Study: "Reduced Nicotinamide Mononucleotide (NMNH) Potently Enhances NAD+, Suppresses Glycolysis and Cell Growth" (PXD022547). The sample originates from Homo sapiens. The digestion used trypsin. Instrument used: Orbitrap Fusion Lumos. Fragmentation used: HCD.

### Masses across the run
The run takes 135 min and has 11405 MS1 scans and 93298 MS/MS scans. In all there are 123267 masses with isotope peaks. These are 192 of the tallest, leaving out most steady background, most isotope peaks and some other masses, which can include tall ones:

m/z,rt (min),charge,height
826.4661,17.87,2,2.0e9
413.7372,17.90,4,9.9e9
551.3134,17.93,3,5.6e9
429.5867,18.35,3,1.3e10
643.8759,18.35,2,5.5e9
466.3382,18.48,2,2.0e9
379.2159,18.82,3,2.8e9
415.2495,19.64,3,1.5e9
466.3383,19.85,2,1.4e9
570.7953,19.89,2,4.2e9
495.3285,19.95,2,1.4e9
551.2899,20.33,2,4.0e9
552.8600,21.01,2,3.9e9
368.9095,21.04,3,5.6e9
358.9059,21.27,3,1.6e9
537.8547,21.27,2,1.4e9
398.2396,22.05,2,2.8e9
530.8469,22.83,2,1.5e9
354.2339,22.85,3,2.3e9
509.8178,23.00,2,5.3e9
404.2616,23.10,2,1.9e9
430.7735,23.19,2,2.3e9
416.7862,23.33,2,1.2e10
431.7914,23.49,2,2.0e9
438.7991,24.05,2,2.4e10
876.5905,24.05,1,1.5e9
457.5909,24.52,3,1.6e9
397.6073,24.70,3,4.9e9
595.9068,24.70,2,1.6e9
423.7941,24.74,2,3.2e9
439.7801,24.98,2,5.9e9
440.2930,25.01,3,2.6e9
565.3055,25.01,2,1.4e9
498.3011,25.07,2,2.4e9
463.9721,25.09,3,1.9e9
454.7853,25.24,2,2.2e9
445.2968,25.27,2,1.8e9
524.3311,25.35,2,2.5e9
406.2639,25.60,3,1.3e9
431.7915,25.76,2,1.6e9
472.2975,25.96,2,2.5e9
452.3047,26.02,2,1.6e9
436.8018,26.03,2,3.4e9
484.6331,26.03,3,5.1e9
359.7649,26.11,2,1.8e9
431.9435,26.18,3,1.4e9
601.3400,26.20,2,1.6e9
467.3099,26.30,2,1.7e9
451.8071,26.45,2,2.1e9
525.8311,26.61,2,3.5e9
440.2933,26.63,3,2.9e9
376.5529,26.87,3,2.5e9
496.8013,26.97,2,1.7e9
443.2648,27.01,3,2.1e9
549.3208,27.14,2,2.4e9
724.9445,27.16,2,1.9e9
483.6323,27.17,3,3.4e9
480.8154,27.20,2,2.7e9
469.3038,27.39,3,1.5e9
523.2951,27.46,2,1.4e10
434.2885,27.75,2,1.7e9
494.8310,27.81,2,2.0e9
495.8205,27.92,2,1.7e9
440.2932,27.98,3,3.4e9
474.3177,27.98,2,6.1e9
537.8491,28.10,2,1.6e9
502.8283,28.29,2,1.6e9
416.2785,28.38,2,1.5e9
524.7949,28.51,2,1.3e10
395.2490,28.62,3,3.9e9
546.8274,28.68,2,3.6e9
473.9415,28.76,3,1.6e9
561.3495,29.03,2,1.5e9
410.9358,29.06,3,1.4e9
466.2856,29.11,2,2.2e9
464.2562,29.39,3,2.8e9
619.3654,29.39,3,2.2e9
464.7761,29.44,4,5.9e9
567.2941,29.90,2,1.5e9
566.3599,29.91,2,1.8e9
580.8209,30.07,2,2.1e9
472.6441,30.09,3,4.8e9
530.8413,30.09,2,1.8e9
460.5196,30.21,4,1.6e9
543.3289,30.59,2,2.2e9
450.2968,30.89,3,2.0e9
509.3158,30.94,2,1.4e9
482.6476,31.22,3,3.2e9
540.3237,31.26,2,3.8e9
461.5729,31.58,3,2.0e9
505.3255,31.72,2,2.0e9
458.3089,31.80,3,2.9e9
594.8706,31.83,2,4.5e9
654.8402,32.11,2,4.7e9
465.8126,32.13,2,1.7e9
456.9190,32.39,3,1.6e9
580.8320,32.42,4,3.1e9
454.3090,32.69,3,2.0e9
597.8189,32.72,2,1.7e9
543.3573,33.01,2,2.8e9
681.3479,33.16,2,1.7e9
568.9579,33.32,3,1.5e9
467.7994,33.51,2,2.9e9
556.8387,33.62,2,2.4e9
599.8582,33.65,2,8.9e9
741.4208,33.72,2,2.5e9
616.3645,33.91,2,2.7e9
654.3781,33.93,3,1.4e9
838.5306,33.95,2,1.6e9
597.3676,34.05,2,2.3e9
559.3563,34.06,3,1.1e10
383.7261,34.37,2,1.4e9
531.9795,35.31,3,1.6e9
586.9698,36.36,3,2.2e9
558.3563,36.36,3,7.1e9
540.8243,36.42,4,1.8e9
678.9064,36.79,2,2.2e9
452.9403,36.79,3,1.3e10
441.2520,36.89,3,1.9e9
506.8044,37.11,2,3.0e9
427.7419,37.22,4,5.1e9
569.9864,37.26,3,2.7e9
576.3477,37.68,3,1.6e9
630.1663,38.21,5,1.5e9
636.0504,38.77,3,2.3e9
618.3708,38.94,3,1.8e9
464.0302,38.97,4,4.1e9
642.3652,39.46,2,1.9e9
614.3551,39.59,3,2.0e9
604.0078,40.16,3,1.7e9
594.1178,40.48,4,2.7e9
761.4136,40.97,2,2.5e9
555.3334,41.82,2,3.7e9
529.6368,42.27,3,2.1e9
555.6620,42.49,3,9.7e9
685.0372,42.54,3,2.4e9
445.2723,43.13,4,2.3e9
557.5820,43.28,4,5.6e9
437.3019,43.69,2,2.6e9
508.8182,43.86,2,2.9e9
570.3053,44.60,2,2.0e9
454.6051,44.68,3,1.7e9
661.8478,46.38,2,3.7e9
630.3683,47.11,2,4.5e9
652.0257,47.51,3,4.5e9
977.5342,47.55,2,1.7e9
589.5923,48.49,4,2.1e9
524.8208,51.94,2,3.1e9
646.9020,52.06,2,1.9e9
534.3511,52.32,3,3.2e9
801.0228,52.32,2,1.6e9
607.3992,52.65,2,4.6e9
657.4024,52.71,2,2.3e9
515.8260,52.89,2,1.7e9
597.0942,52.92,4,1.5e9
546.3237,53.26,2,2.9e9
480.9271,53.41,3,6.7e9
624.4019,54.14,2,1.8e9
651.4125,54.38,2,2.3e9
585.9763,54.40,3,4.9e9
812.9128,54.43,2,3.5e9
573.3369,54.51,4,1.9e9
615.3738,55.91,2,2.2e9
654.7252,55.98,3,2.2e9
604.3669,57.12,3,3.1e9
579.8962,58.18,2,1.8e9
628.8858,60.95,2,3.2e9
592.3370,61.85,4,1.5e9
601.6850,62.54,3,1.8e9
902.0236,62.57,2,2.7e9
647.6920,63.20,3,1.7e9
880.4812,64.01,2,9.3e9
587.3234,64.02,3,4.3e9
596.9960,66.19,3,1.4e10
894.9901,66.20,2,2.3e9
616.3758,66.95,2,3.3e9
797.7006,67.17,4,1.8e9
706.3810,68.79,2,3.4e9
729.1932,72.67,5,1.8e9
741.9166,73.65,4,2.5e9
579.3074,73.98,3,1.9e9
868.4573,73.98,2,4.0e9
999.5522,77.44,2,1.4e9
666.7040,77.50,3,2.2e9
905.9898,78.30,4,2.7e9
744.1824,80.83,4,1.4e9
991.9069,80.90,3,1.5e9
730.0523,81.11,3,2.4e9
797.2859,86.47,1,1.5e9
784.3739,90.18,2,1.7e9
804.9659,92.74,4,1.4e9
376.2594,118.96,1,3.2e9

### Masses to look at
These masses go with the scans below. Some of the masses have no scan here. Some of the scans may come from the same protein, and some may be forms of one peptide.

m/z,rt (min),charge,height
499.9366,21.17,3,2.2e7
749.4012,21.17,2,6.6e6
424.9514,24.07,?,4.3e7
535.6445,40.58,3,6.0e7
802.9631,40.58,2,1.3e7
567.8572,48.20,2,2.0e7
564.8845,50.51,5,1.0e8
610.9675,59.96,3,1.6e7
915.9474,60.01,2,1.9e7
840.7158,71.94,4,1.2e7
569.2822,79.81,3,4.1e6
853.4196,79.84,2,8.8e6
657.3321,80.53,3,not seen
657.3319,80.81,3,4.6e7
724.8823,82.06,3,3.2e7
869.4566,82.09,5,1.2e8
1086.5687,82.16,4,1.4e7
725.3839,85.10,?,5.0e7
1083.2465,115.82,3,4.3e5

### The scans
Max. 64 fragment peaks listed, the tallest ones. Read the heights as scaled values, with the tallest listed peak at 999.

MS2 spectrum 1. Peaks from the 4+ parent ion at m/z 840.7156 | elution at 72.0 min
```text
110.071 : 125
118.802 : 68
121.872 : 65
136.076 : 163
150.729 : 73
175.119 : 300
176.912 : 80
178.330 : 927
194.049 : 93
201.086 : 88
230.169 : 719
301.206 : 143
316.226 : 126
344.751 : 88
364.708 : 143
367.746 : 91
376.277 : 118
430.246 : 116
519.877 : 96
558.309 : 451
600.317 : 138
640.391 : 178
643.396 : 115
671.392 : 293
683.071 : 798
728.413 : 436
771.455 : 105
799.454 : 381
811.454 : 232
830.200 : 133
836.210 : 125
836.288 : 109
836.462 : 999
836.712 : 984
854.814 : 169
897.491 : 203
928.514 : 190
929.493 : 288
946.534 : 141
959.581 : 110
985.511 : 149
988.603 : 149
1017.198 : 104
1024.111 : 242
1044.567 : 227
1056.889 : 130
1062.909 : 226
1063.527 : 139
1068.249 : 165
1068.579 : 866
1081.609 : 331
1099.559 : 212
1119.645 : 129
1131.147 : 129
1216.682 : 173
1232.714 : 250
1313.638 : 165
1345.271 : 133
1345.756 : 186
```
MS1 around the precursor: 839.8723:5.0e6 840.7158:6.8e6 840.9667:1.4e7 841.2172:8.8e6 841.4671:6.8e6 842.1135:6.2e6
Assignment: (+229.16)-AEQLGAEGNVDESQK(+229.16)ILMEVEK(+229.16)VR
ID confidence: 0.99
Peak assignments: 175.119 -> y1, 201.086 -> int(AE), 230.169 -> cleaved tag, 301.206 -> b1, 316.226 -> y3++, 430.246 -> b2, 558.309 -> b3, 643.396 -> a4, 671.392 -> b4, 683.071 -> y13+++, 728.413 -> b5, 771.455 -> a6, 799.454 -> b6, 811.454 -> y17+++, 836.210 -> parent-H2O++++, 836.462 -> parent-NH3++++, 836.712 -> parent-NH3++++ 13C, 959.581 -> y12++, 985.511 -> b8, 988.603 -> y6, 1024.111 -> y13++, 1081.609 -> y14++, 1099.559 -> b9, 1119.645 -> y7, 1131.147 -> y15++, 1216.682 -> y17++, 1232.714 -> y8, 1313.638 -> b11

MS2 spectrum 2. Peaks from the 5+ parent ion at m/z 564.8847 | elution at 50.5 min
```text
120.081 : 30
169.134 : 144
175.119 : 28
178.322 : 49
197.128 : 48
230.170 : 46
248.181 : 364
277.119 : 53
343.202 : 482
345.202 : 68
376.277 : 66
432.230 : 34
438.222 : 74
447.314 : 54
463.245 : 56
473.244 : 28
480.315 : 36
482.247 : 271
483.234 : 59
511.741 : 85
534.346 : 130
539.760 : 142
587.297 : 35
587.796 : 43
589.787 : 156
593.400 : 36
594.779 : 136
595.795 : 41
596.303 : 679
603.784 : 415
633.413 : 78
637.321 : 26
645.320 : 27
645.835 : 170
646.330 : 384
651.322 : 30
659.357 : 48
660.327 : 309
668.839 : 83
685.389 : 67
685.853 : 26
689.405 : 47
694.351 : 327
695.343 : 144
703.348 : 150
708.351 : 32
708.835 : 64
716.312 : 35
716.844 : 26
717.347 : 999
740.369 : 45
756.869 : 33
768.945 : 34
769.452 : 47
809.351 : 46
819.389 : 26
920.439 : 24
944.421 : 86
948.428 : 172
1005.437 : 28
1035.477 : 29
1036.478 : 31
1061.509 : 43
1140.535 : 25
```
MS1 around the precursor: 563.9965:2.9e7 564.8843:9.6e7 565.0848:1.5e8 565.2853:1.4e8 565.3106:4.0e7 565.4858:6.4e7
Assignment: unassigned
Seems to contain ions of: (+229.16)-NSLDC(+57.02)EIVSAK(+229.16) [z=3] - 376.277 -> y1, 447.314 -> y2, 534.346 -> y3, 633.413 -> y4, 659.357 -> b4, 819.389 -> b5, 948.428 -> b6, 1061.509 -> b7

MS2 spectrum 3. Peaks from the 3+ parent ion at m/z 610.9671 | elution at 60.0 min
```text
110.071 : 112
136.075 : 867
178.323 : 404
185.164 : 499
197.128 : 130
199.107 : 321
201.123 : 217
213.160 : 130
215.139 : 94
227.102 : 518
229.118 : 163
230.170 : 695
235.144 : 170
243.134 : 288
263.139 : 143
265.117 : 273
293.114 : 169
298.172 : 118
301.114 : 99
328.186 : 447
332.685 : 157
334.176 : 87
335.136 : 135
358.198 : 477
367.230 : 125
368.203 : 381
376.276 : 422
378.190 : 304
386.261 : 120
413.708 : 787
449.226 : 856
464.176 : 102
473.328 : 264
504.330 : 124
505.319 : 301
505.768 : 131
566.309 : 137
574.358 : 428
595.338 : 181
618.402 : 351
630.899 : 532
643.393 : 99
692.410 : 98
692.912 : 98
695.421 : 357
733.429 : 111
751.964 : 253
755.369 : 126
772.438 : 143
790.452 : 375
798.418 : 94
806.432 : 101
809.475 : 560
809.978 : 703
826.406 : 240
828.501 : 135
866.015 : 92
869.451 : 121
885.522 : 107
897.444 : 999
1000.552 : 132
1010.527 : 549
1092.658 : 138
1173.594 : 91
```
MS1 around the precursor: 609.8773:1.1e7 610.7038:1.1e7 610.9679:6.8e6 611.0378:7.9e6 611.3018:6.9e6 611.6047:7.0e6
Assignment: (+229.16)-HIDC(+57.02)AAIYGNEPEI
ID confidence: 0.99
Peak assignments: 110.071 -> imm H, 136.075 -> imm Y, 230.170 -> cleaved tag, 243.134 -> y2-H2O, 298.172 -> b3++, 301.114 -> int(GNE), 334.176 -> int(IYG), 335.136 -> int(YGN), 358.198 -> y3, 367.230 -> b1, 378.190 -> b4++, 413.708 -> b5++, 449.226 -> b6++, 464.176 -> int(YGNE), 505.768 -> b7++, 595.338 -> b3, 755.369 -> b4, 798.418 -> a5, 826.406 -> b5, 869.451 -> a6, 897.444 -> b6, 1010.527 -> b7, 1173.594 -> b8

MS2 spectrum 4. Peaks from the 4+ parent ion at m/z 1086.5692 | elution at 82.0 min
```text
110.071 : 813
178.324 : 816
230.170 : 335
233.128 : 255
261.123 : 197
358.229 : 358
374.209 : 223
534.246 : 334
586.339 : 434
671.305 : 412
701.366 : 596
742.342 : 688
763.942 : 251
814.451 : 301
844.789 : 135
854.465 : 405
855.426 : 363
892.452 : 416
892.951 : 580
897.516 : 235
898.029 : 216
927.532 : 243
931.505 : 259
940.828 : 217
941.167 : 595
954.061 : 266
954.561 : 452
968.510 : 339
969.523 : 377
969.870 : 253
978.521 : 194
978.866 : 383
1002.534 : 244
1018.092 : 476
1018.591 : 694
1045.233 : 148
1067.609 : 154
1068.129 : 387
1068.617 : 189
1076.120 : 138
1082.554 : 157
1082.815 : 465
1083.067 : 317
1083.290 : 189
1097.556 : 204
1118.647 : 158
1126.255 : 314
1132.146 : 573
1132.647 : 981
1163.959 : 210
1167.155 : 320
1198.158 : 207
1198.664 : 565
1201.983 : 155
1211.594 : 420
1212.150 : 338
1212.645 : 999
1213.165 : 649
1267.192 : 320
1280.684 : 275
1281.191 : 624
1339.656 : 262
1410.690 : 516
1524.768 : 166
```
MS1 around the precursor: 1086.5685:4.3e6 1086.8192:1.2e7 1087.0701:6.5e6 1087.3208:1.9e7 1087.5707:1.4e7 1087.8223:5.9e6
Assignment: (+229.16)-QIDDILSVASVRPAVLQVEC(+57.02)HPYLAQNELIAHC(+57.02)QAR
ID confidence: 0.99
Peak assignments: 110.071 -> imm H, 230.170 -> cleaved tag, 233.128 -> int(PY-CO), 261.123 -> int(PY), 358.229 -> b1, 374.209 -> y3, 534.246 -> y4, 586.339 -> b3, 671.305 -> y5, 701.366 -> b4, 742.342 -> y6, 763.942 -> b12++, 814.451 -> b5, 855.426 -> y7, 892.452 -> y15++, 892.951 -> y15++ 13C, 897.516 -> b15++, 927.532 -> b6, 940.828 -> b23+++, 941.167 -> b23+++ 13C, 954.061 -> b16++, 954.561 -> b16++ 13C, 968.510 -> y8, 978.521 -> b24+++, 1018.092 -> b17++, 1018.591 -> b17++ 13C, 1097.556 -> y9, 1132.146 -> b19++, 1132.647 -> b19++ 13C, 1211.594 -> y10, 1212.150 -> b20++, 1280.684 -> b21++, 1281.191 -> b21++ 13C, 1339.656 -> y11, 1410.690 -> y12

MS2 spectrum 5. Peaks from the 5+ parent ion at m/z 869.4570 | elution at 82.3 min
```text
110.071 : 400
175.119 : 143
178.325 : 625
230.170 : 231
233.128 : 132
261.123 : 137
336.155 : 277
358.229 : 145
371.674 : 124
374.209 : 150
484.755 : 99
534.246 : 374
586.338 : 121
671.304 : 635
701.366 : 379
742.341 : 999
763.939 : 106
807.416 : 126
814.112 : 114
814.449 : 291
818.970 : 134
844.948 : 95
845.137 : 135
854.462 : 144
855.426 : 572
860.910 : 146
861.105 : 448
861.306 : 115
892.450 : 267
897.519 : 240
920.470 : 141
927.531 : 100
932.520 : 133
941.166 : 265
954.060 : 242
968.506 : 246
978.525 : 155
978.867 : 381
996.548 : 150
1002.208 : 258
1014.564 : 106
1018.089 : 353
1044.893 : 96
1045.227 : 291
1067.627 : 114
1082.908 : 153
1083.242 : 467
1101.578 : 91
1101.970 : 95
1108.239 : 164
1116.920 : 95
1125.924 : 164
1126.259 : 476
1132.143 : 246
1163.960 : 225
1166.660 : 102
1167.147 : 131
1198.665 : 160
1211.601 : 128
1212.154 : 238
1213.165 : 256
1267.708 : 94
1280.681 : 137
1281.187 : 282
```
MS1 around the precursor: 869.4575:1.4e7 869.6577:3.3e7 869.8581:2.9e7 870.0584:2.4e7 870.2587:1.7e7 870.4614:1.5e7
The same neutral mass as scan 4, at another charge and at about the same time. The peaks in common include scan 4's b24+++, y4, y5, y6, y7, y8, y10 and y15++.
Assignment: (+229.16)-QIDDILSVASVRPAVLQVEC(+57.02)HPYLAQNELIAHC(+57.02)QAR
ID confidence: 0.99
Peak assignments: 110.071 -> imm H, 175.119 -> y1, 230.170 -> cleaved tag, 233.128 -> int(PY-CO), 261.123 -> int(PY), 336.155 -> y5++, 358.229 -> b1, 371.674 -> y6++, 374.209 -> int(PYL), 484.755 -> y8++, 534.246 -> y4, 586.338 -> b3, 671.304 -> y5, 701.366 -> b4, 742.341 -> y6, 763.939 -> b12++, 814.449 -> b5, 855.426 -> y7, 892.450 -> y15++, 897.519 -> b15++, 927.531 -> b6, 954.060 -> b16++, 968.506 -> y8, 978.525 -> b24+++, 978.867 -> b24+++ 13C, 996.548 -> b7-H2O, 1002.208 -> b25+++, 1014.564 -> b7, 1018.089 -> b17++, 1044.893 -> b26+++, 1045.227 -> b26+++ 13C, 1067.627 -> b18++, 1082.908 -> b27+++, 1083.242 -> b27+++ 13C, 1125.924 -> b28+++, 1126.259 -> b28+++ 13C, 1132.143 -> b19++, 1166.660 -> b9-H2O, 1211.601 -> y10, 1212.154 -> b20++, 1280.681 -> b21++, 1281.187 -> b21++ 13C

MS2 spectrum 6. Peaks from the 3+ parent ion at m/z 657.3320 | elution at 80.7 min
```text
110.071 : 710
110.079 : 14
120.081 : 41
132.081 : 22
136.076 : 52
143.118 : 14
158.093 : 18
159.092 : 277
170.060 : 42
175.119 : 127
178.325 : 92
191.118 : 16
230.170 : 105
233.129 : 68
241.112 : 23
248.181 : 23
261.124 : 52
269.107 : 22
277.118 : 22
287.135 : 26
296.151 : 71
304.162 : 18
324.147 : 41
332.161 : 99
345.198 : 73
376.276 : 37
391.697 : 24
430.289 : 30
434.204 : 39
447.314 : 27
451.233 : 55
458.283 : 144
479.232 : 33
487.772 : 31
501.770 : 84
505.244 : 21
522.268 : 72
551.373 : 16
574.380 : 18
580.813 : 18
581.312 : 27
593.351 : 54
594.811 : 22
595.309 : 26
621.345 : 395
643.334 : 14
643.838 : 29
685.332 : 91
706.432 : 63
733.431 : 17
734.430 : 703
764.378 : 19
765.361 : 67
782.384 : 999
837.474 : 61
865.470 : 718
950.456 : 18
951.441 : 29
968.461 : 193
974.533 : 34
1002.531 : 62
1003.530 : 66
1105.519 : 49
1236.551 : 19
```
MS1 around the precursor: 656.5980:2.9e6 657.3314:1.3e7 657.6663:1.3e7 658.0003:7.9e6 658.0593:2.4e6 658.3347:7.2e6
Assignment: (+229.16)-DLYLMHWPYAFER
ID confidence: 0.99
Peak assignments: 110.071 -> imm H, 120.081 -> imm F, 136.076 -> imm Y, 158.093 -> y1-NH3, 159.092 -> imm W, 175.119 -> y1, 230.170 -> cleaved tag, 233.129 -> int(PY-CO), 241.112 -> int(MH-CO), 261.124 -> int(PY), 269.107 -> int(MH), 277.118 -> int(FE), 287.135 -> y2-NH3, 296.151 -> int(HW-CO), 304.162 -> y2, 324.147 -> int(HW), 332.161 -> int(PYA), 345.198 -> b1, 391.697 -> y6++, 430.289 -> a2, 434.204 -> y3-NH3, 451.233 -> y3, 458.283 -> b2, 479.232 -> int(PYAF), 501.770 -> b6++, 505.244 -> y4-NH3, 522.268 -> y4, 593.351 -> a3, 594.811 -> b7++, 595.309 -> b7++ 13C, 621.345 -> b3, 643.334 -> b8++, 685.332 -> y5, 706.432 -> a4, 734.430 -> b4, 764.378 -> y6-H2O, 765.361 -> y6-NH3, 782.384 -> y6, 837.474 -> a5, 865.470 -> b5, 950.456 -> y7-H2O, 951.441 -> y7-NH3, 968.461 -> y7, 974.533 -> a6, 1002.531 -> b6, 1003.530 -> b6 13C, 1105.519 -> y8

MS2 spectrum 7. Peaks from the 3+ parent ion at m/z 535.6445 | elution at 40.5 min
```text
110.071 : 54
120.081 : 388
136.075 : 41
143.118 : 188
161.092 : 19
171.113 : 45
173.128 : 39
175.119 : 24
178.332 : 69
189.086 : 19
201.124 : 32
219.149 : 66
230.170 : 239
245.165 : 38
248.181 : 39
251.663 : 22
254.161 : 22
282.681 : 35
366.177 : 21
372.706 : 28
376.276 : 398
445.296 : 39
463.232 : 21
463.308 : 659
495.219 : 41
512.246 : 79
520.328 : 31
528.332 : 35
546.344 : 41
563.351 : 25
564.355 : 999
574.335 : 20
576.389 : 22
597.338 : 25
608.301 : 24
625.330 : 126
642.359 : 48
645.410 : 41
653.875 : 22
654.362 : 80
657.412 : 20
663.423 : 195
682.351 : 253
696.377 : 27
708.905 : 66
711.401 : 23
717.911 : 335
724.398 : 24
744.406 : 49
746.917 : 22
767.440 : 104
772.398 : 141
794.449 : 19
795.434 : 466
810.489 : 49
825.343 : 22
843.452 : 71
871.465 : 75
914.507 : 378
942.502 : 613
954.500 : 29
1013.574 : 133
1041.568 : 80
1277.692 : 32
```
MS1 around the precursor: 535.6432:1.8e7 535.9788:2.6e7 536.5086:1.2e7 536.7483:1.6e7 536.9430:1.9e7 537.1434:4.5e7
Assignment: AVPREELFVTSK(+229.16)
ID confidence: 0.99
Peak assignments: 120.081 -> imm F, 143.118 -> a2, 161.092 -> int(TS-CO), 171.113 -> b2, 173.128 -> int(VT-CO), 189.086 -> int(TS), 201.124 -> int(VT), 230.170 -> cleaved tag, 254.161 -> int(PR), 282.681 -> y3++, 376.276 -> y1, 445.296 -> y2-H2O, 463.308 -> y2, 512.246 -> int(PREE), 546.344 -> y3-H2O, 564.355 -> y3, 625.330 -> int(PREEL), 645.410 -> y4-H2O, 663.423 -> y4, 682.351 -> b6, 708.905 -> y10-H2O++, 717.911 -> y10++, 767.440 -> y11++, 772.398 -> int(PREELF), 795.434 -> b7, 810.489 -> y5, 914.507 -> a8, 942.502 -> b8, 1013.574 -> a9, 1041.568 -> b9

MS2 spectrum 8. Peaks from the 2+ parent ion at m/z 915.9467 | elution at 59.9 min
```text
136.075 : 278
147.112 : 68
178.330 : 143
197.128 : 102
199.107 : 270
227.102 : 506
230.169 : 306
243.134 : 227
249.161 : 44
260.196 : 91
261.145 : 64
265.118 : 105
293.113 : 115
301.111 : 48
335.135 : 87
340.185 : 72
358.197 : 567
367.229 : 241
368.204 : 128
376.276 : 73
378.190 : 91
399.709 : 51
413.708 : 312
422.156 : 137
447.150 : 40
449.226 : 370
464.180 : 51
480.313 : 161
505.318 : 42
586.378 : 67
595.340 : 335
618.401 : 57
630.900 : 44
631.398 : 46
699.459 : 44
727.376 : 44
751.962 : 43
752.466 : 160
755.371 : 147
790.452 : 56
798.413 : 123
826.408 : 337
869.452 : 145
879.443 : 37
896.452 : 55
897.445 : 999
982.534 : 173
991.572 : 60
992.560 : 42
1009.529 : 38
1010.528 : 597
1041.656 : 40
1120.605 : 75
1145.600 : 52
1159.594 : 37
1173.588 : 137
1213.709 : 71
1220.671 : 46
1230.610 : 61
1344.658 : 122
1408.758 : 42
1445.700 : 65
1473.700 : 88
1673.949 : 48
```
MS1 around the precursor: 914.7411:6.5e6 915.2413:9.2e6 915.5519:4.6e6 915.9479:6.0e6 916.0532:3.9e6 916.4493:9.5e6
Same neutral mass as scan 3, at another charge and at about the same time. Recurring here: scan 3's b1, b3, b4, b5, b6, b7, b8 and y3.
Assignment: (+229.16)-HIDC(+57.02)AAIYGNEPEI
ID confidence: 0.99
Peak assignments: 136.075 -> imm Y, 199.107 -> int(EP-CO), 227.102 -> int(EP), 230.169 -> cleaved tag, 243.134 -> y2-H2O, 261.145 -> y2, 335.135 -> int(YGN), 340.185 -> y3-H2O, 358.197 -> y3, 367.229 -> b1, 464.180 -> int(YGNE), 480.313 -> b2, 595.340 -> b3, 727.376 -> a4, 755.371 -> b4, 798.413 -> a5, 826.408 -> b5, 869.452 -> a6, 879.443 -> b6-H2O, 897.445 -> b6, 982.534 -> a7, 1010.528 -> b7, 1145.600 -> a8, 1173.588 -> b8, 1230.610 -> b9, 1344.658 -> b10, 1445.700 -> a11, 1473.700 -> b11

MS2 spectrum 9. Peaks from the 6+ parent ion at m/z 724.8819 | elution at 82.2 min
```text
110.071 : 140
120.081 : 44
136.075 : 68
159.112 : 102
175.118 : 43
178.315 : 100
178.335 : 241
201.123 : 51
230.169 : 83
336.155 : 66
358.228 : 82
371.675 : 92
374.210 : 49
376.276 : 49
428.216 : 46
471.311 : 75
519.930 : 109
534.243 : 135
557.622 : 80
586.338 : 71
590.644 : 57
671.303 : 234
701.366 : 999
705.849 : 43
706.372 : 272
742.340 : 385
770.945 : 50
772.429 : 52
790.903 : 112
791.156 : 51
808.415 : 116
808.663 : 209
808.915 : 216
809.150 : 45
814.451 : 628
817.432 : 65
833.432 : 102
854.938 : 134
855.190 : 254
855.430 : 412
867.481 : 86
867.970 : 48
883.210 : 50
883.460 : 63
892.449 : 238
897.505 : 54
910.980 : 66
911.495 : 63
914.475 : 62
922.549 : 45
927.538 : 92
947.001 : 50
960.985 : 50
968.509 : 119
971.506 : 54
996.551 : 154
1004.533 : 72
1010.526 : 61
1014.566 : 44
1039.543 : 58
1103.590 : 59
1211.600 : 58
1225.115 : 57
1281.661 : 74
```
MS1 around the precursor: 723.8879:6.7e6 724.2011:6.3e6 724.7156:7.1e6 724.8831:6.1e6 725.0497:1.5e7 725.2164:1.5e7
Assignment: (+229.16)-QIDDILSVASVRPAVLQVEC(+57.02)HPYLAQNELIAHC(+57.02)QAR picked at isotope +1
ID confidence: 0.98
Peak assignments: 110.071 -> imm H, 136.075 -> imm Y, 175.118 -> y1, 201.123 -> int(LS), 230.169 -> cleaved tag, 336.155 -> y5++, 358.228 -> b1, 371.675 -> y6++, 374.210 -> y3, 428.216 -> y7++, 471.311 -> b2, 534.243 -> y4, 586.338 -> b3, 671.303 -> y5, 701.366 -> b4, 705.849 -> y12++, 742.340 -> y6, 814.451 -> b5, 855.430 -> y7, 892.449 -> y15++, 927.538 -> b6, 960.985 -> y16++, 968.509 -> y8, 996.551 -> b7-H2O, 1014.566 -> b7, 1211.600 -> y10

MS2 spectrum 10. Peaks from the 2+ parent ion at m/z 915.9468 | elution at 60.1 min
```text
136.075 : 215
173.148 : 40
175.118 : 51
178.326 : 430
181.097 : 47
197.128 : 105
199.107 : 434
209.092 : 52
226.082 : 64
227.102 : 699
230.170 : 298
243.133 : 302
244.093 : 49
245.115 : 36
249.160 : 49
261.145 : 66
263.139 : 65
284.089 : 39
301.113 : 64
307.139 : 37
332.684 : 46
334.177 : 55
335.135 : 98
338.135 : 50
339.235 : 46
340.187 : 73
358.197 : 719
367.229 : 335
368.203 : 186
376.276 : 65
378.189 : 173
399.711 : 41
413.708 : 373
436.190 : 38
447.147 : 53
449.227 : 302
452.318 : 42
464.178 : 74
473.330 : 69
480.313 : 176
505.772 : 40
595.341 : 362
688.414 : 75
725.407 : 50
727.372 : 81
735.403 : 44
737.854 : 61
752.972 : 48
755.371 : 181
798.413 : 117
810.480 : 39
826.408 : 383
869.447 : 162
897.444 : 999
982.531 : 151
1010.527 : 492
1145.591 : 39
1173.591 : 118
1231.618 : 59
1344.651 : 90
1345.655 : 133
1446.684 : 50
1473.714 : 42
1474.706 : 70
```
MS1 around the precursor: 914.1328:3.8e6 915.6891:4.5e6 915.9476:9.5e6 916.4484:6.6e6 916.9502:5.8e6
The same precursor as scan 8 and at about the same time. Shared peaks include scan 8's b4, b5, b6, b7, b8, b10, y2 and y3.
Assignment: (+229.16)-HIDC(+57.02)AAIYGNEPEI
ID confidence: 0.99
Peak assignments: 136.075 -> imm Y, 199.107 -> int(EP-CO), 209.092 -> int(EP-H2O), 226.082 -> int(NE-H2O), 227.102 -> int(EP), 230.170 -> cleaved tag, 243.133 -> y2-H2O, 244.093 -> int(NE), 261.145 -> y2, 301.113 -> int(GNE), 334.177 -> int(IYG), 335.135 -> int(YGN), 339.235 -> a1, 340.187 -> y3-H2O, 358.197 -> y3, 367.229 -> b1, 452.318 -> a2, 464.178 -> int(YGNE), 480.313 -> b2, 505.772 -> b7++, 595.341 -> b3, 727.372 -> a4, 755.371 -> b4, 798.413 -> a5, 826.408 -> b5, 869.447 -> a6, 897.444 -> b6, 982.531 -> a7, 1010.527 -> b7, 1145.591 -> a8, 1173.591 -> b8, 1344.651 -> b10, 1345.655 -> b10 13C

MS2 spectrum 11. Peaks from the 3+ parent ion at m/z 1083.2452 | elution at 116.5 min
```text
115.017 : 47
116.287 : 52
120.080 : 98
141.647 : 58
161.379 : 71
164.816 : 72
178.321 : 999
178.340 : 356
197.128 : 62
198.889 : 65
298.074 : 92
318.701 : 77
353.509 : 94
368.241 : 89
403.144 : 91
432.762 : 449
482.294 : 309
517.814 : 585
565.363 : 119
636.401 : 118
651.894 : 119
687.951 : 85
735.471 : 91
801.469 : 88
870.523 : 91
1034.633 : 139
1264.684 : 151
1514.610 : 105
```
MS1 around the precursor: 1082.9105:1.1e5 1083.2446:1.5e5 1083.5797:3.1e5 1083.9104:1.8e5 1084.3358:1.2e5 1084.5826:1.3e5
Assignment: (+229.16)-VLHGVSDYFAEC(+57.02)AESSLPPSAK(+229.16)LRR
ID confidence: 0.60
Peak assignments: 120.080 -> imm F, 318.701 -> b4++, 368.241 -> b5++, 636.401 -> b4, 735.471 -> b5

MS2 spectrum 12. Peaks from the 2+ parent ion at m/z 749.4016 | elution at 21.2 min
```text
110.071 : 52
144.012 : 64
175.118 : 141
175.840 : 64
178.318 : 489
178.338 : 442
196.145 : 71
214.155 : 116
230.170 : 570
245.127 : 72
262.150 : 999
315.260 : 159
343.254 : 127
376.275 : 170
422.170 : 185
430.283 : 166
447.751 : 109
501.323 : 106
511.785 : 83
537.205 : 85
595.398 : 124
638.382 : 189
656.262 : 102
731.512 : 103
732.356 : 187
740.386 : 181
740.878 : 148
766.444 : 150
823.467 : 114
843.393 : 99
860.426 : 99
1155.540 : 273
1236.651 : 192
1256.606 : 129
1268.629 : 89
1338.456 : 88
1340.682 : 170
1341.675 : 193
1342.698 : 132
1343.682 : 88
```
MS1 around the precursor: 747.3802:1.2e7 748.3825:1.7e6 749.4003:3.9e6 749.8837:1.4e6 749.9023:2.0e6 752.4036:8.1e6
Assignment: (+229.16)-ISAHQGAQVDSR
ID confidence: 0.99
Peak assignments: 110.071 -> imm H, 175.118 -> y1, 230.170 -> cleaved tag, 245.127 -> y2-NH3, 262.150 -> y2, 315.260 -> a1, 343.254 -> b1, 430.283 -> b2, 447.751 -> b7++, 501.323 -> b3, 511.785 -> b8++, 638.382 -> b4, 732.356 -> y7, 740.386 -> parent-H2O++, 740.878 -> parent-NH3++, 766.444 -> b5, 823.467 -> b6, 843.393 -> y8-NH3, 860.426 -> y8, 1155.540 -> y11, 1236.651 -> b10

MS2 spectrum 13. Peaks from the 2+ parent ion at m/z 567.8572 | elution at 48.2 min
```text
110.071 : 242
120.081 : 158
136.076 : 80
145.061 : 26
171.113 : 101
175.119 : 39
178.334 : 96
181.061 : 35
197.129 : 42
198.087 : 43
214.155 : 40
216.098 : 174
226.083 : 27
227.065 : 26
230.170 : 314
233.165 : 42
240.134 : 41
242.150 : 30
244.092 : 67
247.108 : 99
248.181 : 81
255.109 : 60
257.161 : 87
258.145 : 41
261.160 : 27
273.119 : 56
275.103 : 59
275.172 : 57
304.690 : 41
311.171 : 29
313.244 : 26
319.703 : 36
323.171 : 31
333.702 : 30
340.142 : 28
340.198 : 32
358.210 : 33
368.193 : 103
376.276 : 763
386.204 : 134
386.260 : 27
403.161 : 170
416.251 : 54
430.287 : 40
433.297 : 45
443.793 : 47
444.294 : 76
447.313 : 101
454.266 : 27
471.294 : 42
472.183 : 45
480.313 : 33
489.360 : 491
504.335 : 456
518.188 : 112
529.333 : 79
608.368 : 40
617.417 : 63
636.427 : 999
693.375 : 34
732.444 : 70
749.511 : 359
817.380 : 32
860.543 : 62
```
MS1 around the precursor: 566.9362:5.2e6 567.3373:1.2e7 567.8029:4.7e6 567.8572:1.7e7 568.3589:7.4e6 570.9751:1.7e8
Assignment: LGSQIFIK(+229.16)
ID confidence: 0.99
Peak assignments: 120.081 -> imm F, 145.061 -> int(GS), 171.113 -> b2, 198.087 -> int(SQ-H2O), 214.155 -> int(QI-CO), 216.098 -> int(SQ), 230.170 -> cleaved tag, 233.165 -> int(IF-CO), 240.134 -> b3-H2O, 242.150 -> int(QI), 255.109 -> int(GSQ-H2O), 258.145 -> b3, 261.160 -> int(IF), 273.119 -> int(GSQ), 358.210 -> a4, 368.193 -> b4-H2O, 376.276 -> y1, 386.204 -> b4, 489.360 -> y2, 636.427 -> y3, 749.511 -> y4, 860.543 -> y5-NH3

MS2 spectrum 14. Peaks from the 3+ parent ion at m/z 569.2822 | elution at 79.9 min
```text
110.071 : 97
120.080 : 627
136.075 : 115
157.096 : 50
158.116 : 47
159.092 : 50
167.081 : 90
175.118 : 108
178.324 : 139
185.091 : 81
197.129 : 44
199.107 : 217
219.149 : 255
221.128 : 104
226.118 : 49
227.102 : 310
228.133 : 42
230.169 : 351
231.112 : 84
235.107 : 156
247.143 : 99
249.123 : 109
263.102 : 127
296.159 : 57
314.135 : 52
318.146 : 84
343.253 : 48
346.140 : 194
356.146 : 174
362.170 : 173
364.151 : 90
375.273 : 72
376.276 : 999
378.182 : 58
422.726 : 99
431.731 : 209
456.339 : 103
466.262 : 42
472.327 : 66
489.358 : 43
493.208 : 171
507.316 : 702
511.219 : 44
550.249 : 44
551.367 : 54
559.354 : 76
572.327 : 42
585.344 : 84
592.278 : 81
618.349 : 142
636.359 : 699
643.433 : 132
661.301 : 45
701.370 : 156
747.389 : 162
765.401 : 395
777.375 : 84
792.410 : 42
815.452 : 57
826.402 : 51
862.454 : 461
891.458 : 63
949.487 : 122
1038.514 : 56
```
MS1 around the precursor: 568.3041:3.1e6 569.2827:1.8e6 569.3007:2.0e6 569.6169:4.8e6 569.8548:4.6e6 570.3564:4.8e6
Assignment: VFDFTFSPEEMK(+229.16)
ID confidence: 0.99
Peak assignments: 120.080 -> imm F, 157.096 -> int(SP-CO), 167.081 -> int(SP-H2O), 185.091 -> int(SP), 199.107 -> int(PE-CO), 219.149 -> a2, 221.128 -> int(FT-CO), 227.102 -> int(PE), 230.169 -> cleaved tag, 231.112 -> int(FT-H2O), 235.107 -> int(FS), 247.143 -> b2, 249.123 -> int(FT), 263.102 -> int(FD), 314.135 -> int(SPE), 346.140 -> int(DFT-H2O), 356.146 -> int(PEE), 362.170 -> b3, 364.151 -> int(DFT), 376.276 -> y1, 422.726 -> y5-H2O++, 431.731 -> y5++, 507.316 -> y2, 511.219 -> int(FDFT), 592.278 -> b5-H2O, 618.349 -> y3-H2O, 636.359 -> y3, 747.389 -> y4-H2O, 765.401 -> y4, 862.454 -> y5, 949.487 -> y6

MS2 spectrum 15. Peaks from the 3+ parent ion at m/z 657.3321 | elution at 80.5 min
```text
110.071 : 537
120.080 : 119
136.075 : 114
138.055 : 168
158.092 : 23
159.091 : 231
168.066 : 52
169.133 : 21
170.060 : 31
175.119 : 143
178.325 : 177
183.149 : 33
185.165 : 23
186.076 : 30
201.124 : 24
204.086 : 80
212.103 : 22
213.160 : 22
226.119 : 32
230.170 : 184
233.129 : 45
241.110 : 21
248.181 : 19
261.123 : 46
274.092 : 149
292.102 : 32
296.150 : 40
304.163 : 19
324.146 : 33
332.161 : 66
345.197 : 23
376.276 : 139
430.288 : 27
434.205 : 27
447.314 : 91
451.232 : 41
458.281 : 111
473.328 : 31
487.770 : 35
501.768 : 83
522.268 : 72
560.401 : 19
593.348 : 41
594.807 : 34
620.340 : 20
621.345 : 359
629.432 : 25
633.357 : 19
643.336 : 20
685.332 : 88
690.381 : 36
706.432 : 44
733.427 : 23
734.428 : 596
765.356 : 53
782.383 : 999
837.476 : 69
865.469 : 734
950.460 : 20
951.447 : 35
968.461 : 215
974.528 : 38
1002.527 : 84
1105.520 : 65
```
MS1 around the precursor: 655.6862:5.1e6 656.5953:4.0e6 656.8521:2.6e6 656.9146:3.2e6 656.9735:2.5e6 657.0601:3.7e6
The same precursor as scan 6 and at about the same time. The peaks in common include scan 6's y1, y2, y3, y4, y5, y6, y7 and y8.
Assignment: (+229.16)-DLYLMHWPYAFER
ID confidence: 0.99
Peak assignments: 110.071 -> imm H, 120.080 -> imm F, 136.075 -> imm Y, 158.092 -> y1-NH3, 159.091 -> imm W, 175.119 -> y1, 226.119 -> y3++, 230.170 -> cleaved tag, 233.129 -> int(PY-CO), 261.123 -> int(PY), 296.150 -> int(HW-CO), 304.163 -> y2, 324.146 -> int(HW), 332.161 -> int(PYA), 345.197 -> b1, 430.288 -> a2, 434.205 -> y3-NH3, 451.232 -> y3, 458.281 -> b2, 501.768 -> b6++, 522.268 -> y4, 593.348 -> a3, 594.807 -> b7++, 621.345 -> b3, 643.336 -> b8++, 685.332 -> y5, 706.432 -> a4, 734.428 -> b4, 765.356 -> y6-NH3, 782.383 -> y6, 837.476 -> a5, 865.469 -> b5, 950.460 -> y7-H2O, 968.461 -> y7, 974.528 -> a6, 1002.527 -> b6, 1105.520 -> y8

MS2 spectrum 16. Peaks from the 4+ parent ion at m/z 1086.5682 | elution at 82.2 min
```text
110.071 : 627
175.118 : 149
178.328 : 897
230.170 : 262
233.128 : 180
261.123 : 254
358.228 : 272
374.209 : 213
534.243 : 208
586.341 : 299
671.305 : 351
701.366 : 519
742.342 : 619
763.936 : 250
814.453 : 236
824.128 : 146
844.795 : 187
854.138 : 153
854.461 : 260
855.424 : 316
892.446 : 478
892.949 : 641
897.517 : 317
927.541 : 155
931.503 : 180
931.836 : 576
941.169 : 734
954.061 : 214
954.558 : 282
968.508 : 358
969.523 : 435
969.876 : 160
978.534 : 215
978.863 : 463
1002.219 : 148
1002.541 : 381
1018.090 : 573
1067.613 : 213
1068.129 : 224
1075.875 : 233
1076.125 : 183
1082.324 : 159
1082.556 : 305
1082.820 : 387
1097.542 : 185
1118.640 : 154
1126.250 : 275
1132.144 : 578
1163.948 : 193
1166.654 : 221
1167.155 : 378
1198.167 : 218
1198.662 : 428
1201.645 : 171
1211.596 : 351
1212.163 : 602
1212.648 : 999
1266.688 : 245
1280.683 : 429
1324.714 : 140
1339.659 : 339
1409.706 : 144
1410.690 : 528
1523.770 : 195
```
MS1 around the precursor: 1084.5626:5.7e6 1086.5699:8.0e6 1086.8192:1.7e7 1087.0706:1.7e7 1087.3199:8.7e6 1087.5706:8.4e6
Same precursor as scan 4 and at about the same time. Recurring here: that scan's y6, y7, y8, y9, y10, y11, y12 and y15++.
Assignment: (+229.16)-QIDDILSVASVRPAVLQVEC(+57.02)HPYLAQNELIAHC(+57.02)QAR
ID confidence: 0.99
Peak assignments: 110.071 -> imm H, 175.118 -> y1, 230.170 -> cleaved tag, 233.128 -> int(PY-CO), 261.123 -> int(PY), 358.228 -> b1, 374.209 -> y3, 534.243 -> y4, 586.341 -> b3, 671.305 -> y5, 701.366 -> b4, 742.342 -> y6, 763.936 -> b12++, 814.453 -> b5, 854.138 -> b21+++, 855.424 -> y7, 892.446 -> y15++, 892.949 -> y15++ 13C, 897.517 -> b15++, 927.541 -> b6, 954.061 -> b16++, 954.558 -> b16++ 13C, 968.508 -> y8, 978.534 -> b24+++, 978.863 -> b24+++ 13C, 1002.219 -> b25+++, 1018.090 -> b17++, 1067.613 -> b18++, 1082.324 -> parent-NH3++++, 1097.542 -> y9, 1132.144 -> b19++, 1166.654 -> b9-H2O, 1211.596 -> y10, 1212.163 -> b20++, 1280.683 -> b21++, 1339.659 -> y11, 1410.690 -> y12, 1523.770 -> y13

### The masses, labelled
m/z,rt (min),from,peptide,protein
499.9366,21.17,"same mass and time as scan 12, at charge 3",(+229.16)-ISAHQGAQVDSR,TJP3
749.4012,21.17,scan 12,(+229.16)-ISAHQGAQVDSR,TJP3
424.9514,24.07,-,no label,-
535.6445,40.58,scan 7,AVPREELFVTSK(+229.16),AKR1A1
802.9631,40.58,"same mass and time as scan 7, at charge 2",AVPREELFVTSK(+229.16),AKR1A1
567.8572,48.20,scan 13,LGSQIFIK(+229.16),TJP3
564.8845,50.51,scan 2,no label,-
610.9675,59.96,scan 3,(+229.16)-HIDC(+57.02)AAIYGNEPEI,AKR1A1
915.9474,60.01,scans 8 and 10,(+229.16)-HIDC(+57.02)AAIYGNEPEI,AKR1A1
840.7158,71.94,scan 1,(+229.16)-AEQLGAEGNVDESQK(+229.16)ILMEVEK(+229.16)VR,LUC7L
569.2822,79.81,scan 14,VFDFTFSPEEMK(+229.16),AKR1A1
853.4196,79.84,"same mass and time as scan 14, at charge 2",VFDFTFSPEEMK(+229.16),AKR1A1
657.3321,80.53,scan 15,(+229.16)-DLYLMHWPYAFER,AKR1A1
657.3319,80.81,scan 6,(+229.16)-DLYLMHWPYAFER,AKR1A1
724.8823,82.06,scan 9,(+229.16)-QIDDILSVASVRPAVLQVEC(+57.02)HPYLAQNELIAHC(+57.02)QAR picked at isotope +1,AKR1A1
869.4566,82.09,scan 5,(+229.16)-QIDDILSVASVRPAVLQVEC(+57.02)HPYLAQNELIAHC(+57.02)QAR,AKR1A1
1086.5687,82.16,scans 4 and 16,(+229.16)-QIDDILSVASVRPAVLQVEC(+57.02)HPYLAQNELIAHC(+57.02)QAR,AKR1A1
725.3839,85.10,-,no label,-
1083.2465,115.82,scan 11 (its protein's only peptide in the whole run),(+229.16)-VLHGVSDYFAEC(+57.02)AESSLPPSAK(+229.16)LRR (uncertain),"SLX4IP, if the peptide is right (rests on one peptide)"

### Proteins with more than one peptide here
- Scans 3, 4, 5, 6, 7, 8, 9, 10, 14, 15 and 16: 5 peptides of Aldo-keto reductase family 1 member A1 (AKR1A1, P14550). These scans cover residues 43-56, 69-80, 108-120, 168-203 and 276-287 of its 325 residues.
- Scans 12 and 13: 2 peptides of Tight junction protein ZO-3 (TJP3, O95049). These scans cover residues 210-217 and 863-874 of its 919 residues.